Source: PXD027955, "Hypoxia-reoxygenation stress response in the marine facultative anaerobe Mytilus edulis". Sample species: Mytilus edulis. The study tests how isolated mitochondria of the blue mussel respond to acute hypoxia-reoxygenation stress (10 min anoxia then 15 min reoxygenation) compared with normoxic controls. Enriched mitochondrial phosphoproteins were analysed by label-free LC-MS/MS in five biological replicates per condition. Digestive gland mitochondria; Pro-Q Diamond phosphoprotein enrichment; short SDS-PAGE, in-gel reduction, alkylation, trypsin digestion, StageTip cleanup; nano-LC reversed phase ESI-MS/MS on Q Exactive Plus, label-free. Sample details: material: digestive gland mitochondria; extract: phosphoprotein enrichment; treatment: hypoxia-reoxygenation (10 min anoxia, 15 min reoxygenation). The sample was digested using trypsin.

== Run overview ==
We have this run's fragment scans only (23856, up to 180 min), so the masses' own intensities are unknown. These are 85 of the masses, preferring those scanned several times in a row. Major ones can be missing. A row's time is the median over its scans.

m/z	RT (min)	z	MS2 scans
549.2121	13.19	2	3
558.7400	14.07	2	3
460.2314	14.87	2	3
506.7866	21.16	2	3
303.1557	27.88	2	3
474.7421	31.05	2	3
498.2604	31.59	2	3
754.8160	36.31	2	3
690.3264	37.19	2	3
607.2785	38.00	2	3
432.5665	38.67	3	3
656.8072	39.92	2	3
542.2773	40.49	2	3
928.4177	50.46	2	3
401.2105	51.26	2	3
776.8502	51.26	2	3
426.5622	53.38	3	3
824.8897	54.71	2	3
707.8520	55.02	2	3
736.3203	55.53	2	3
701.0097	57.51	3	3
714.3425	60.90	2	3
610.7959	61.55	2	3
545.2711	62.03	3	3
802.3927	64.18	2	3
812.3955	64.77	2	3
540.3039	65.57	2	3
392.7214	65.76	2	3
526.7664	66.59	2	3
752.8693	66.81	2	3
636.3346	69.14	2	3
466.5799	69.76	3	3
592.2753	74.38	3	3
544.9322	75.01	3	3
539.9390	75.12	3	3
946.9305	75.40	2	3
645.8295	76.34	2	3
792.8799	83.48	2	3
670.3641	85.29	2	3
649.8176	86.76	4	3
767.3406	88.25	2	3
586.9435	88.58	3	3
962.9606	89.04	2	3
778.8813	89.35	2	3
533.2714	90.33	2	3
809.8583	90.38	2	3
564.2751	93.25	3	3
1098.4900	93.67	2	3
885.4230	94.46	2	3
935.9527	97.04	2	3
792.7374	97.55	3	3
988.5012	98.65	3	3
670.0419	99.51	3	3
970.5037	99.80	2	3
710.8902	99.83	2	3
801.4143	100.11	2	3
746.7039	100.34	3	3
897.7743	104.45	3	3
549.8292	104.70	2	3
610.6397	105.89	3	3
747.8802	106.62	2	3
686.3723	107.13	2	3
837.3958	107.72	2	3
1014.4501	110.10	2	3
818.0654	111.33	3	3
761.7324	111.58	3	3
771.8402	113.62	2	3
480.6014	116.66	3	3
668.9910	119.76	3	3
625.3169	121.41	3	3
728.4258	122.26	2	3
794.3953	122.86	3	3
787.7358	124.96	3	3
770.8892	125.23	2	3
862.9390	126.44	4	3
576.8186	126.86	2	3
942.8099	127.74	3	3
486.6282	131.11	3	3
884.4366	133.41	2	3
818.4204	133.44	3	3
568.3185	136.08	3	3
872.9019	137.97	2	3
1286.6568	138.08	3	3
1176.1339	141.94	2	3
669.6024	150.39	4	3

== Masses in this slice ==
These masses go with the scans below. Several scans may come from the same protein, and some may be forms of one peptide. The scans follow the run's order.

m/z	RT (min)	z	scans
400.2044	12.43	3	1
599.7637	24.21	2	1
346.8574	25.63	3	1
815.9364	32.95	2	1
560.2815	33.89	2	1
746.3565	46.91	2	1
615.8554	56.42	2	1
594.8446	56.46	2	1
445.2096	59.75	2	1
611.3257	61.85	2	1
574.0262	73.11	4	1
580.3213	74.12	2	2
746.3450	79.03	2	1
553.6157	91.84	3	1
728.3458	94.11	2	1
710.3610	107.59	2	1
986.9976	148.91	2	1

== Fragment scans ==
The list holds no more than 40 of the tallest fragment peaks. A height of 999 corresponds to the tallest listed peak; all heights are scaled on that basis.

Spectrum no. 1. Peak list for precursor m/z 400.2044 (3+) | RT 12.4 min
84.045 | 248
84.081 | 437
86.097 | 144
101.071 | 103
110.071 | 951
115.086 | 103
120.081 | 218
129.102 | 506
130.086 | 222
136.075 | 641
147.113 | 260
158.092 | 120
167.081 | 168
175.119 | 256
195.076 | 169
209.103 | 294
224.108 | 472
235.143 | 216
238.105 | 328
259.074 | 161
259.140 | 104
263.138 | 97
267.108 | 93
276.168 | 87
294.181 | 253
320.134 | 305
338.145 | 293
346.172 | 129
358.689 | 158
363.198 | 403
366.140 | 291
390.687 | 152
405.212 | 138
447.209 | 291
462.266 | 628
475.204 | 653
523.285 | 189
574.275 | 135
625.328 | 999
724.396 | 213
Likeliest peptide: HAEHVYVSTR (high)
From: Flavin-containing monooxygenase (MEDL_14074, A0A8S3QUC0)
Ion assignments:
| m/z | ion |
|---|---|
| 84.045 | imm E-H2O |
| 110.071 | imm H |
| 136.075 | imm Y |
| 158.092 | y1-NH3 |
| 175.119 | y1 |
| 209.103 | b2 |
| 235.143 | int VY-CO |
| 238.105 | b4++ |
| 259.140 | y2-NH3 |
| 263.138 | int VY |
| 267.108 | int EH |
| 276.168 | y2 |
| 320.134 | b3-H2O |
| 338.145 | b3 |
| 346.172 | y3-NH3 |
| 363.198 | y3 |
| 447.209 | a4 |
| 462.266 | y4 |
| 475.204 | b4 |
| 574.275 | b5 |
| 625.328 | y5 |
| 724.396 | y6 |

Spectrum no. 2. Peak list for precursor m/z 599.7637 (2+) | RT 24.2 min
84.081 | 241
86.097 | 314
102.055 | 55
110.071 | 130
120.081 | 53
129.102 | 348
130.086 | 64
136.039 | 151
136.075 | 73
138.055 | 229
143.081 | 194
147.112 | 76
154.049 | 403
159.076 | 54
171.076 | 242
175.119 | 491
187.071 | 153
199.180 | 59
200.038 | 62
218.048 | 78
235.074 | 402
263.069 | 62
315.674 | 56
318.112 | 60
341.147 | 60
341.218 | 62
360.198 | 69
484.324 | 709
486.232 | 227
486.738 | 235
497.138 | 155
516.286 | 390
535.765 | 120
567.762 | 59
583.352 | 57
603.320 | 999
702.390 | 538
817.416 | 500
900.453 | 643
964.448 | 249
Likeliest peptide: SM[+15.9949]M[+15.9949]DVSGVNAR (high)
From: Uncharacterized protein (MEDL_9578, A0A8S3QH57)
Ion assignments:
| m/z | ion |
|---|---|
| 171.076 | b2-CH4SO |
| 175.119 | y1 |
| 235.074 | b2 |
| 263.069 | int M[+15.9949]D |
| 318.112 | b3-CH4SO |
| 360.198 | y3 |
| 497.138 | b4 |
| 516.286 | y5 |
| 567.762 | precursor-CH4SO++ |
| 603.320 | y6 |
| 702.390 | y7 |
| 817.416 | y8 |
| 900.453 | y9-CH4SO |
| 964.448 | y9 |

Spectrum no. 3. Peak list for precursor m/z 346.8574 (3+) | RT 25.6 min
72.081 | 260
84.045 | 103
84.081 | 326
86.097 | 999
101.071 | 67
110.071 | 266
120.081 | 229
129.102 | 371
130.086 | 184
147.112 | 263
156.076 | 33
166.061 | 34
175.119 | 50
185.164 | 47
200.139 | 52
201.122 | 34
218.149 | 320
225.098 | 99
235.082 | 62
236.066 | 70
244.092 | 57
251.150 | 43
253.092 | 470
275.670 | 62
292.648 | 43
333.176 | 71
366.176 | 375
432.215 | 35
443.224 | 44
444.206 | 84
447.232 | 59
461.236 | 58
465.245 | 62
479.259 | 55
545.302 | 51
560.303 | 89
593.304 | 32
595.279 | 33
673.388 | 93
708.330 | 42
Likeliest peptide: IDHLVQDAK (high)
From: Succinate-semialdehyde dehydrogenase (MEDL_68532, A0A8S3VKT0)
Ion assignments:
| m/z | ion |
|---|---|
| 72.081 | imm V |
| 84.045 | imm Q-NH3 |
| 84.081 | imm K-NH3 |
| 86.097 | imm L/I |
| 101.071 | imm Q |
| 110.071 | imm H |
| 129.102 | y1-H2O |
| 130.086 | y1-NH3 |
| 147.112 | y1 |
| 200.139 | y2-H2O |
| 201.122 | a2 |
| 218.149 | y2 |
| 225.098 | int DH-CO |
| 244.092 | int QD |
| 251.150 | int HL |
| 253.092 | int DH |
| 333.176 | y3 |
| 366.176 | b3 |
| 443.224 | y4-H2O |
| 444.206 | y4-NH3 |
| 461.236 | y4 |
| 465.245 | int DHLV |
| 479.259 | b4 |
| 560.303 | y5 |
| 673.388 | y6 |

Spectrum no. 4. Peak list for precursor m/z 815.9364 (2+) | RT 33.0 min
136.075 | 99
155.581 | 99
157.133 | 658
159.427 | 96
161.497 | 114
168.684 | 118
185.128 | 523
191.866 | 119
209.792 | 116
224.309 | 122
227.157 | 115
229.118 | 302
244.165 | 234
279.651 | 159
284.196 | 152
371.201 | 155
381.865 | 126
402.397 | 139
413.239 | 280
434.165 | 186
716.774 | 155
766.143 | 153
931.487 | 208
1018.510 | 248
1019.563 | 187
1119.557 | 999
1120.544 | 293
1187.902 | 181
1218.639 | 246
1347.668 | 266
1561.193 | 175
Likeliest peptide: AIVEVTSSNEQTKPK (high)
From: WH2 domain-containing protein (MEDL_45279, A0A8S3TMY7)
Ion assignments:
| m/z | ion |
|---|---|
| 157.133 | a2 |
| 185.128 | b2 |
| 229.118 | int VE |
| 244.165 | y2 |
| 284.196 | b3 |
| 413.239 | b4 |
| 931.487 | y8 |
| 1018.510 | y9 |
| 1119.557 | y10 |
| 1218.639 | y11 |
| 1347.668 | y12 |

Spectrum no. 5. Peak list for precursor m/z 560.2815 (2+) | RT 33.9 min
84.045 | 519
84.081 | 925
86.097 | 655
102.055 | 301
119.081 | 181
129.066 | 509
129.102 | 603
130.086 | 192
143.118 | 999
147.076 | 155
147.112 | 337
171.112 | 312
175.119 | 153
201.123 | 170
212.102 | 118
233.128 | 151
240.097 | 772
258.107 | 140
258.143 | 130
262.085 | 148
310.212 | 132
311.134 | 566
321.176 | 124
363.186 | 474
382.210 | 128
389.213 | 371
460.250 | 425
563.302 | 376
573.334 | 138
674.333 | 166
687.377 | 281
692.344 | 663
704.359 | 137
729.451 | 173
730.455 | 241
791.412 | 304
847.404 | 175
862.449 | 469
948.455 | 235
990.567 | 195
Likeliest peptide: EQAVESISEK (high)
From: Uncharacterized protein (MEDL_9578, A0A8S3QH57)
Ion assignments:
| m/z | ion |
|---|---|
| 84.045 | imm E-H2O |
| 84.081 | imm K-NH3 |
| 86.097 | imm L/I |
| 102.055 | a1 |
| 129.102 | y1-H2O |
| 130.086 | y1-NH3 |
| 143.118 | int AV-CO |
| 147.112 | y1 |
| 171.112 | int AV |
| 201.123 | int SI |
| 240.097 | b2-H2O |
| 258.107 | b2 |
| 258.143 | y2-H2O |
| 311.134 | b3-H2O |
| 363.186 | y3 |
| 563.302 | y5 |
| 674.333 | y6-H2O |
| 692.344 | y6 |
| 791.412 | y7 |
| 862.449 | y8 |

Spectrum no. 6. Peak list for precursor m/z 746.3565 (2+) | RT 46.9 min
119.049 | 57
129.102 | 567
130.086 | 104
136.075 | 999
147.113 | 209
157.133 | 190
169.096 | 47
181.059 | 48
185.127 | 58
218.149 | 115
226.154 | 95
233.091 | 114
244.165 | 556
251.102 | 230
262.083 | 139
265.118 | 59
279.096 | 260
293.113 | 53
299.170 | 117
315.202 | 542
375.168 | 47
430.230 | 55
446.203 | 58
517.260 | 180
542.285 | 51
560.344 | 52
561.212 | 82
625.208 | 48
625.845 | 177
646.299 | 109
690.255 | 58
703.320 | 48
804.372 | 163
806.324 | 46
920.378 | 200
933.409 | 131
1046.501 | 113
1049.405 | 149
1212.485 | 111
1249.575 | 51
Likeliest peptide: AINM[+15.9949]LETGETGDPK (high)
From: Uncharacterized protein (MEDL_64518, A0A8S3V558)
Ion assignments:
| m/z | ion |
|---|---|
| 129.102 | y1-H2O |
| 130.086 | y1-NH3 |
| 147.113 | y1 |
| 157.133 | a2 |
| 185.127 | b2 |
| 226.154 | y2-H2O |
| 244.165 | y2 |
| 299.170 | b3 |
| 375.168 | int INM[+15.9949] |
| 446.203 | b4 |
| 517.260 | y5 |
| 646.299 | y6 |
| 703.320 | y7 |
| 804.372 | y8 |
| 933.409 | y9 |
| 1046.501 | y10 |
Likely interfering peptide: YDYENC[+57.0215]ESDPAK, charge 2, m/z 745.79; its peaks: y2 218.149, b2 279.096, y3 315.202, y4 430.230, y8 920.378, y10 1212.485

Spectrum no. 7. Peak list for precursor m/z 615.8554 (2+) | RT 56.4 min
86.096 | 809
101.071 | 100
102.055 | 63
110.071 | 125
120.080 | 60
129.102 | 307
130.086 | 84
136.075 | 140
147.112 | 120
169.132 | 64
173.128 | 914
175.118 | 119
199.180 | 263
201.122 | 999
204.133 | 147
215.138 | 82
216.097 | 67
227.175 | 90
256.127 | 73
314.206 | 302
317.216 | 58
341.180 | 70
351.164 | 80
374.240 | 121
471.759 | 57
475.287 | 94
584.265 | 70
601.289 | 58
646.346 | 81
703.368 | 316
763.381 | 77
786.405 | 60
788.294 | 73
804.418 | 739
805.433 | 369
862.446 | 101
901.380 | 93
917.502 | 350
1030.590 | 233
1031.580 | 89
Likeliest peptide: TVIITGGNTGIGK (high)
From: RDH12 (MEDL_23980, A0A8S3RUL3)
Ion assignments:
| m/z | ion |
|---|---|
| 86.096 | imm L/I |
| 129.102 | y1-H2O |
| 130.086 | y1-NH3 |
| 147.112 | y1 |
| 173.128 | a2 |
| 199.180 | int II-CO |
| 201.122 | b2 |
| 204.133 | y2 |
| 215.138 | int IT |
| 216.097 | int NT |
| 227.175 | int II |
| 314.206 | b3 |
| 317.216 | y3 |
| 374.240 | y4 |
| 475.287 | y5 |
| 646.346 | y7 |
| 703.368 | y8 |
| 786.405 | y9-H2O |
| 804.418 | y9 |
| 917.502 | y10 |
| 1030.590 | y11 |

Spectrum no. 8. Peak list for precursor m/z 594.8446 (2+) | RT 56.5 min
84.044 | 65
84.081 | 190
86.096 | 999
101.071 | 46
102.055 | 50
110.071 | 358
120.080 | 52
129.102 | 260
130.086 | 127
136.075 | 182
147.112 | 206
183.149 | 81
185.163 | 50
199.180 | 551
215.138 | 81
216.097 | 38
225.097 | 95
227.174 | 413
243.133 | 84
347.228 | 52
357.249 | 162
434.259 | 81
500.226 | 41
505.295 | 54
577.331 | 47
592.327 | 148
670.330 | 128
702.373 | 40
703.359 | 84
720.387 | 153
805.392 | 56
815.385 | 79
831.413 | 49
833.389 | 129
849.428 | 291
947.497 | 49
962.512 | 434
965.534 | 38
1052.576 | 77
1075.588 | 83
Likeliest peptide: ILLEQSASTVK (high)
From: Succinate-semialdehyde dehydrogenase (MEDL_68532, A0A8S3VKT0)
Ion assignments:
| m/z | ion |
|---|---|
| 84.044 | imm E-H2O |
| 84.081 | imm K-NH3 |
| 86.096 | imm L/I |
| 101.071 | imm Q |
| 102.055 | imm E |
| 129.102 | y1-H2O |
| 130.086 | y1-NH3 |
| 147.112 | y1 |
| 199.180 | a2 |
| 215.138 | int LE-CO |
| 216.097 | int QS |
| 227.174 | b2 |
| 243.133 | int LE |
| 347.228 | y3 |
| 434.259 | y4 |
| 505.295 | y5 |
| 592.327 | y6 |
| 702.373 | y7-H2O |
| 703.359 | y7-NH3 |
| 720.387 | y7 |
| 831.413 | y8-H2O |
| 849.428 | y8 |
| 962.512 | y9 |
| 1075.588 | y10 |
Likely interfering peptide: HSQFIGYPIK, charge 2, m/z 595.32; its peaks: b2 225.097, y3 357.249, b4 500.226, y5 577.331, b6 670.330, b7 833.389, y9 1052.576

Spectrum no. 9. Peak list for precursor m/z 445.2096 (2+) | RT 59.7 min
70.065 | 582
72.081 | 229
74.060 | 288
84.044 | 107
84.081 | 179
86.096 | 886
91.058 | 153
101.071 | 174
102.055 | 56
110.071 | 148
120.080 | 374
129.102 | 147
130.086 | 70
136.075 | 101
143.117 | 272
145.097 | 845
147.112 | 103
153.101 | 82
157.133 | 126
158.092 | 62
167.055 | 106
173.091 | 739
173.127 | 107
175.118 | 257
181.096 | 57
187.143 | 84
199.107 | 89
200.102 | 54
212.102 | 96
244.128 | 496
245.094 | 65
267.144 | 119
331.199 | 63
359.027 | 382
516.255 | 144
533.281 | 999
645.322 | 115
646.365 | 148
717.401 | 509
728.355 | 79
Likeliest peptide: no confident match

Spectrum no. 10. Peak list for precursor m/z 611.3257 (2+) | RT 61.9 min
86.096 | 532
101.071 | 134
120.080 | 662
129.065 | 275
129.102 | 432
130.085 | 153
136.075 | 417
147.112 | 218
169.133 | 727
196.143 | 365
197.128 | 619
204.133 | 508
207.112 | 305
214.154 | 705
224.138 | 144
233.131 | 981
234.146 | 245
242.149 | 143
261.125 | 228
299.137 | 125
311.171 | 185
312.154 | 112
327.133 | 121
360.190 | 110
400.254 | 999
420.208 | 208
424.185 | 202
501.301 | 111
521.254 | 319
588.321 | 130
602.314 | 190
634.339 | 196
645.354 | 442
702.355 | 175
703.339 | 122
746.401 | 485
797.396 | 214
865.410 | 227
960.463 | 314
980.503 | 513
Likeliest peptide: QISFTGSTPVGK (high)
From: Succinate-semialdehyde dehydrogenase (MEDL_68532, A0A8S3VKT0)
Ion assignments:
| m/z | ion |
|---|---|
| 86.096 | imm L/I |
| 101.071 | a1 |
| 120.080 | imm F |
| 129.102 | y1-H2O |
| 130.085 | y1-NH3 |
| 147.112 | y1 |
| 169.133 | int PV-CO |
| 197.128 | int PV |
| 204.133 | y2 |
| 214.154 | a2 |
| 224.138 | b2-H2O |
| 242.149 | b2 |
| 311.171 | b3-H2O |
| 312.154 | b3-NH3 |
| 400.254 | y4 |
| 501.301 | y5 |
| 602.314 | precursor-H2O++ |
| 645.354 | y7 |
| 703.339 | b7-H2O |
| 746.401 | y8 |
| 980.503 | y10 |
Likely interfering peptide: M[+15.9949]IYYITGESK, charge 2, m/z 610.80; its peaks: y2 234.146, b2 261.125, y4 420.208, b3 424.185, y5 521.254, y6 634.339, y7 797.396, y8 960.463

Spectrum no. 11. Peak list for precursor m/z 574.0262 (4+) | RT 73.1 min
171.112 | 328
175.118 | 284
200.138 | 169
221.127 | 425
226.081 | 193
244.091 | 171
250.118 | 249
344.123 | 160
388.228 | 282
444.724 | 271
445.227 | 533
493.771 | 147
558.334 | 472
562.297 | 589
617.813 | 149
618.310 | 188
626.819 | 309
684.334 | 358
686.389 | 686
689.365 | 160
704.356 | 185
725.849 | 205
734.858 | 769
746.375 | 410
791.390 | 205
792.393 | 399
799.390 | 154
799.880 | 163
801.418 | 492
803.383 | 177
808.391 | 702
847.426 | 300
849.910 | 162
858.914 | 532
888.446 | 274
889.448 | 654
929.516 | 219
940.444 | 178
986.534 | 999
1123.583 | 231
Likeliest peptide: no peptide assigned

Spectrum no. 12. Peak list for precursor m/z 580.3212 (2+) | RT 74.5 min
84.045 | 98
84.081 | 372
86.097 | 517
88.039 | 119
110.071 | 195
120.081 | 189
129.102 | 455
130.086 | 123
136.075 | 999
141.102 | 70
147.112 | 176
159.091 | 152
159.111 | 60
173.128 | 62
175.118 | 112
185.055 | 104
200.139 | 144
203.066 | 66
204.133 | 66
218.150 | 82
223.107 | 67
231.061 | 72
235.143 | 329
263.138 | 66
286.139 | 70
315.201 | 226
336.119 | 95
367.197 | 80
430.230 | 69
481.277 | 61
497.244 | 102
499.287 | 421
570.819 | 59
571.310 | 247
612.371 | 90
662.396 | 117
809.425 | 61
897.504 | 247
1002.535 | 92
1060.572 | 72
Likeliest peptide: VYGDIIPSPAK (high)
From: Succinate-semialdehyde dehydrogenase (MEDL_68532, A0A8S3VKT0)
Ion assignments:
| m/z | ion |
|---|---|
| 84.081 | imm K-NH3 |
| 86.097 | imm L/I |
| 88.039 | imm D |
| 129.102 | y1-H2O |
| 130.086 | y1-NH3 |
| 136.075 | imm Y |
| 147.112 | y1 |
| 200.139 | y2-H2O |
| 218.150 | y2 |
| 235.143 | a2 |
| 263.138 | b2 |
| 286.139 | int GDI |
| 315.201 | y3 |
| 336.119 | int YGD |
| 481.277 | y5-H2O |
| 499.287 | y5 |
| 571.310 | precursor-H2O++ |
| 612.371 | y6 |
| 897.504 | y9 |
| 1060.572 | y10 |

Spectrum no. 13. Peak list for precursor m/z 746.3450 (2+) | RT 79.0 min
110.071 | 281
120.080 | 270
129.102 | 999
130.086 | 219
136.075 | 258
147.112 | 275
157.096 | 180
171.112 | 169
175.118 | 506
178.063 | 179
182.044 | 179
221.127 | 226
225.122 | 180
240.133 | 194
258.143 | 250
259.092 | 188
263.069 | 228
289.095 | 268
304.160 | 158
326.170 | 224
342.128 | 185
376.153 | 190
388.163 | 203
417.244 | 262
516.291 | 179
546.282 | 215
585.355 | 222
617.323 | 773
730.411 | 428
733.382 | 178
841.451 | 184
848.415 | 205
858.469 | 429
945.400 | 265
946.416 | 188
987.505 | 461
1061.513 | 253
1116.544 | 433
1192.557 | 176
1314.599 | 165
Likeliest peptide: IDM[+15.9949]EEQIAELER (fairly high)
From: Uncharacterized protein (MEDL_9578, A0A8S3QH57)
Ion assignments:
| m/z | ion |
|---|---|
| 175.118 | y1 |
| 304.160 | y2 |
| 376.153 | b3 |
| 417.244 | y3 |
| 546.282 | y4 |
| 617.323 | y5 |
| 730.411 | y6 |
| 858.469 | y7 |
| 946.416 | b8 |
| 987.505 | y8 |
| 1116.544 | y9 |

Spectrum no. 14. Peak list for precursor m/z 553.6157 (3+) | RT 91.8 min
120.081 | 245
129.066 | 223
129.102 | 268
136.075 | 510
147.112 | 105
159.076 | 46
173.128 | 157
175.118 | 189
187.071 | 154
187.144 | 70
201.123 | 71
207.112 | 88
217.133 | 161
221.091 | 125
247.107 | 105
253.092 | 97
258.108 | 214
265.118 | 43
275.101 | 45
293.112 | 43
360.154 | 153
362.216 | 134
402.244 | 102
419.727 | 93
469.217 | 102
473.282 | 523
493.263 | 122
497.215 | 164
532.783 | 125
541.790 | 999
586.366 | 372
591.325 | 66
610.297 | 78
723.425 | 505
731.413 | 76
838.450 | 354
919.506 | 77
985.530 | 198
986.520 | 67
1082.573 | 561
Likeliest peptide: AGEYGVPFDHIALNR (high)
From: Flavin-containing monooxygenase (MEDL_14074, A0A8S3QUC0)
Ion assignments:
| m/z | ion |
|---|---|
| 120.081 | imm F |
| 129.066 | b2 |
| 136.075 | imm Y |
| 159.076 | int GE-CO |
| 175.118 | y1 |
| 187.071 | int GE |
| 221.091 | int YG |
| 253.092 | int DH |
| 258.108 | b3 |
| 265.118 | int EY-CO |
| 275.101 | int EY-H2O |
| 293.112 | int EY |
| 360.154 | int PFD |
| 362.216 | y6++ |
| 402.244 | y3 |
| 419.727 | y7++ |
| 473.282 | y4 |
| 493.263 | y8++ |
| 497.215 | int PFDH |
| 532.783 | y9-H2O++ |
| 541.790 | y9++ |
| 586.366 | y5 |
| 591.325 | y10++ |
| 610.297 | int PFDHI |
| 723.425 | y6 |
| 838.450 | y7 |
| 1082.573 | y9 |

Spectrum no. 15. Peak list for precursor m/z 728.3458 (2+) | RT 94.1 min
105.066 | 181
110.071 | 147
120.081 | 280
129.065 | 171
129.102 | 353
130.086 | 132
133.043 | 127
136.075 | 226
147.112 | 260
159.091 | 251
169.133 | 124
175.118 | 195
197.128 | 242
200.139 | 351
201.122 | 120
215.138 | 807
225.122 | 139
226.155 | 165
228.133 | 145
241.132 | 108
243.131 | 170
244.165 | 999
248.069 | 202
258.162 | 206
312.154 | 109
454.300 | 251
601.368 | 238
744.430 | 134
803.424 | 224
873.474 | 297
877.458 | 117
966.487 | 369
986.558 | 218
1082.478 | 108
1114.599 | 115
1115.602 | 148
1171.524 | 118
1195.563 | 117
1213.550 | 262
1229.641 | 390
Likeliest peptide: EISC[+57.0215]YSDFPIPK (high)
From: Flavin-containing monooxygenase (MEDL_14074, A0A8S3QUC0)
Ion assignments:
| m/z | ion |
|---|---|
| 120.081 | imm F |
| 129.102 | y1-H2O |
| 130.086 | y1-NH3 |
| 133.043 | imm C(cam) |
| 136.075 | imm Y |
| 147.112 | y1 |
| 201.122 | int IS |
| 215.138 | a2 |
| 225.122 | b2-H2O |
| 226.155 | y2-H2O |
| 243.131 | b2 |
| 244.165 | y2 |
| 248.069 | int SC[+57.0215] |
| 312.154 | b3-H2O |
| 454.300 | y4 |
| 601.368 | y5 |
| 803.424 | y7 |
| 966.487 | y8 |
| 1213.550 | y10 |

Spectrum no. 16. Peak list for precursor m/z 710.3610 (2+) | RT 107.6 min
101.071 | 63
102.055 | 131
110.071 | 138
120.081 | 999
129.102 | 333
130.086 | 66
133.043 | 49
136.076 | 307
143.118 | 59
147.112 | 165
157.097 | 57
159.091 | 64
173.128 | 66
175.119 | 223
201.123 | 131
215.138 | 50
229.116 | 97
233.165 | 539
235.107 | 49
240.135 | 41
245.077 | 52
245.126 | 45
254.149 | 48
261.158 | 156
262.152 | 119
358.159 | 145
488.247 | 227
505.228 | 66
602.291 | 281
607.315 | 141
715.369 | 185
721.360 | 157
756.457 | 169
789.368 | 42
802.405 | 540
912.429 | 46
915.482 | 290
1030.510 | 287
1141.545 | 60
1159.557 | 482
Likeliest peptide: FLEDLSLNPESR (high)
From: Defective in cullin neddylation protein (MEDL_39098, A0A8S3T524)
Ion assignments:
| m/z | ion |
|---|---|
| 102.055 | imm E |
| 120.081 | imm F |
| 173.128 | int LS-CO |
| 175.119 | y1 |
| 201.123 | int LS |
| 229.116 | int DL |
| 233.165 | a2 |
| 245.077 | int ED |
| 245.126 | y2-NH3 |
| 261.158 | b2 |
| 262.152 | y2 |
| 358.159 | int LED |
| 488.247 | y4 |
| 505.228 | b4 |
| 602.291 | y5 |
| 715.369 | y6 |
| 802.405 | y7 |
| 915.482 | y8 |
| 1030.510 | y9 |
| 1141.545 | b10-NH3 |
| 1159.557 | y10 |

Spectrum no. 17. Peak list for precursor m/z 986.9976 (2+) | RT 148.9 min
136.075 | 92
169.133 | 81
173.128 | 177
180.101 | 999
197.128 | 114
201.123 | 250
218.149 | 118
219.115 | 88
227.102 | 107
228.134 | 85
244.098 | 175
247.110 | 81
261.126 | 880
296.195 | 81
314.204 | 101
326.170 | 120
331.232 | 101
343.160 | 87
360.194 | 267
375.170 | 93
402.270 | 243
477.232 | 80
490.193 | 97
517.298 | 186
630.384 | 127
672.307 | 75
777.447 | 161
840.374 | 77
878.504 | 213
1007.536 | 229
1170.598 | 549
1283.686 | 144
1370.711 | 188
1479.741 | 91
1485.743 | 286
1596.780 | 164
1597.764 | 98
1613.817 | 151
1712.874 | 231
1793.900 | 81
Likeliest peptide: IM[+15.9949]VQDSIYETFLDALAK (high)
From: Succinate-semialdehyde dehydrogenase (MEDL_68532, A0A8S3VKT0)
Ion assignments:
| m/z | ion |
|---|---|
| 136.075 | imm Y |
| 197.128 | b2-CH4SO |
| 201.123 | y2-NH3 |
| 218.149 | y2 |
| 219.115 | int M[+15.9949]V-CO |
| 228.134 | int VQ |
| 247.110 | int M[+15.9949]V |
| 261.126 | b2 |
| 296.195 | b3-CH4SO |
| 314.204 | y3-NH3 |
| 331.232 | y3 |
| 343.160 | int VQD |
| 360.194 | b3 |
| 375.170 | int M[+15.9949]VQ |
| 402.270 | y4 |
| 477.232 | int TFLD |
| 490.193 | int M[+15.9949]VQD |
| 517.298 | y5 |
| 630.384 | y6 |
| 672.307 | b6-H2O |
| 777.447 | y7 |
| 878.504 | y8 |
| 1007.536 | y9 |
| 1170.598 | y10 |
| 1283.686 | y11 |
| 1370.711 | y12 |
| 1485.743 | y13 |
| 1596.780 | y14-NH3 |
| 1613.817 | y14 |
| 1712.874 | y15 |

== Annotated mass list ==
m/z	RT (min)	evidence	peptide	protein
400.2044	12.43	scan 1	HAEHVYVSTR	Flavin-containing monooxygenase (A0A8S3QUC0)
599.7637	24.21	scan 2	SM[+15.9949]M[+15.9949]DVSGVNAR	Uncharacterized protein (A0A8S3QH57)
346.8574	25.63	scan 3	IDHLVQDAK	Succinate-semialdehyde dehydrogenase (A0A8S3VKT0)
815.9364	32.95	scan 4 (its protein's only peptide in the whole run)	AIVEVTSSNEQTKPK	WH2 domain-containing protein (A0A8S3TMY7) (rests on one peptide)
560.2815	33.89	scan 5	EQAVESISEK	Uncharacterized protein (A0A8S3QH57)
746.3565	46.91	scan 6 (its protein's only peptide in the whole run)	AINM[+15.9949]LETGETGDPK	Uncharacterized protein (A0A8S3V558) (rests on one peptide)
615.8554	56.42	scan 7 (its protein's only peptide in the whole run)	TVIITGGNTGIGK	RDH12 (A0A8S3RUL3) (rests on one peptide)
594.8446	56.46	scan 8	ILLEQSASTVK	Succinate-semialdehyde dehydrogenase (A0A8S3VKT0)
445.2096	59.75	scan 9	not assigned	-
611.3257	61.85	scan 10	QISFTGSTPVGK	Succinate-semialdehyde dehydrogenase (A0A8S3VKT0)
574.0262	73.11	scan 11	not assigned	-
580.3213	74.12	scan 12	VYGDIIPSPAK	Succinate-semialdehyde dehydrogenase (A0A8S3VKT0)
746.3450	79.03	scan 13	IDM[+15.9949]EEQIAELER	Uncharacterized protein (A0A8S3QH57)
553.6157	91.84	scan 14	AGEYGVPFDHIALNR	Flavin-containing monooxygenase (A0A8S3QUC0)
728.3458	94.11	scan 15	EISC[+57.0215]YSDFPIPK	Flavin-containing monooxygenase (A0A8S3QUC0)
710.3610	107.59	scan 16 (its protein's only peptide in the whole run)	FLEDLSLNPESR	Defective in cullin neddylation protein (A0A8S3T524) (rests on one peptide)
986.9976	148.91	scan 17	IM[+15.9949]VQDSIYETFLDALAK	Succinate-semialdehyde dehydrogenase (A0A8S3VKT0)

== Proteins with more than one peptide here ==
- Scans 1, 14 and 15: 3 peptides of Flavin-containing monooxygenase (MEDL_14074, A0A8S3QUC0). These scans cover residues 65-76, 202-211 and 220-234 of its 1080 residues.
- Scans 2, 5 and 13: 3 peptides of Uncharacterized protein (MEDL_9578, A0A8S3QH57). These scans cover residues 25-34, 147-157 and 180-191 of its 501 residues.
- Scans 3, 8, 10, 12 and 17: 5 peptides of Succinate-semialdehyde dehydrogenase (MEDL_68532, A0A8S3VKT0). These scans cover residues 159-169, 264-286, 331-347 and 377-385 of its 519 residues.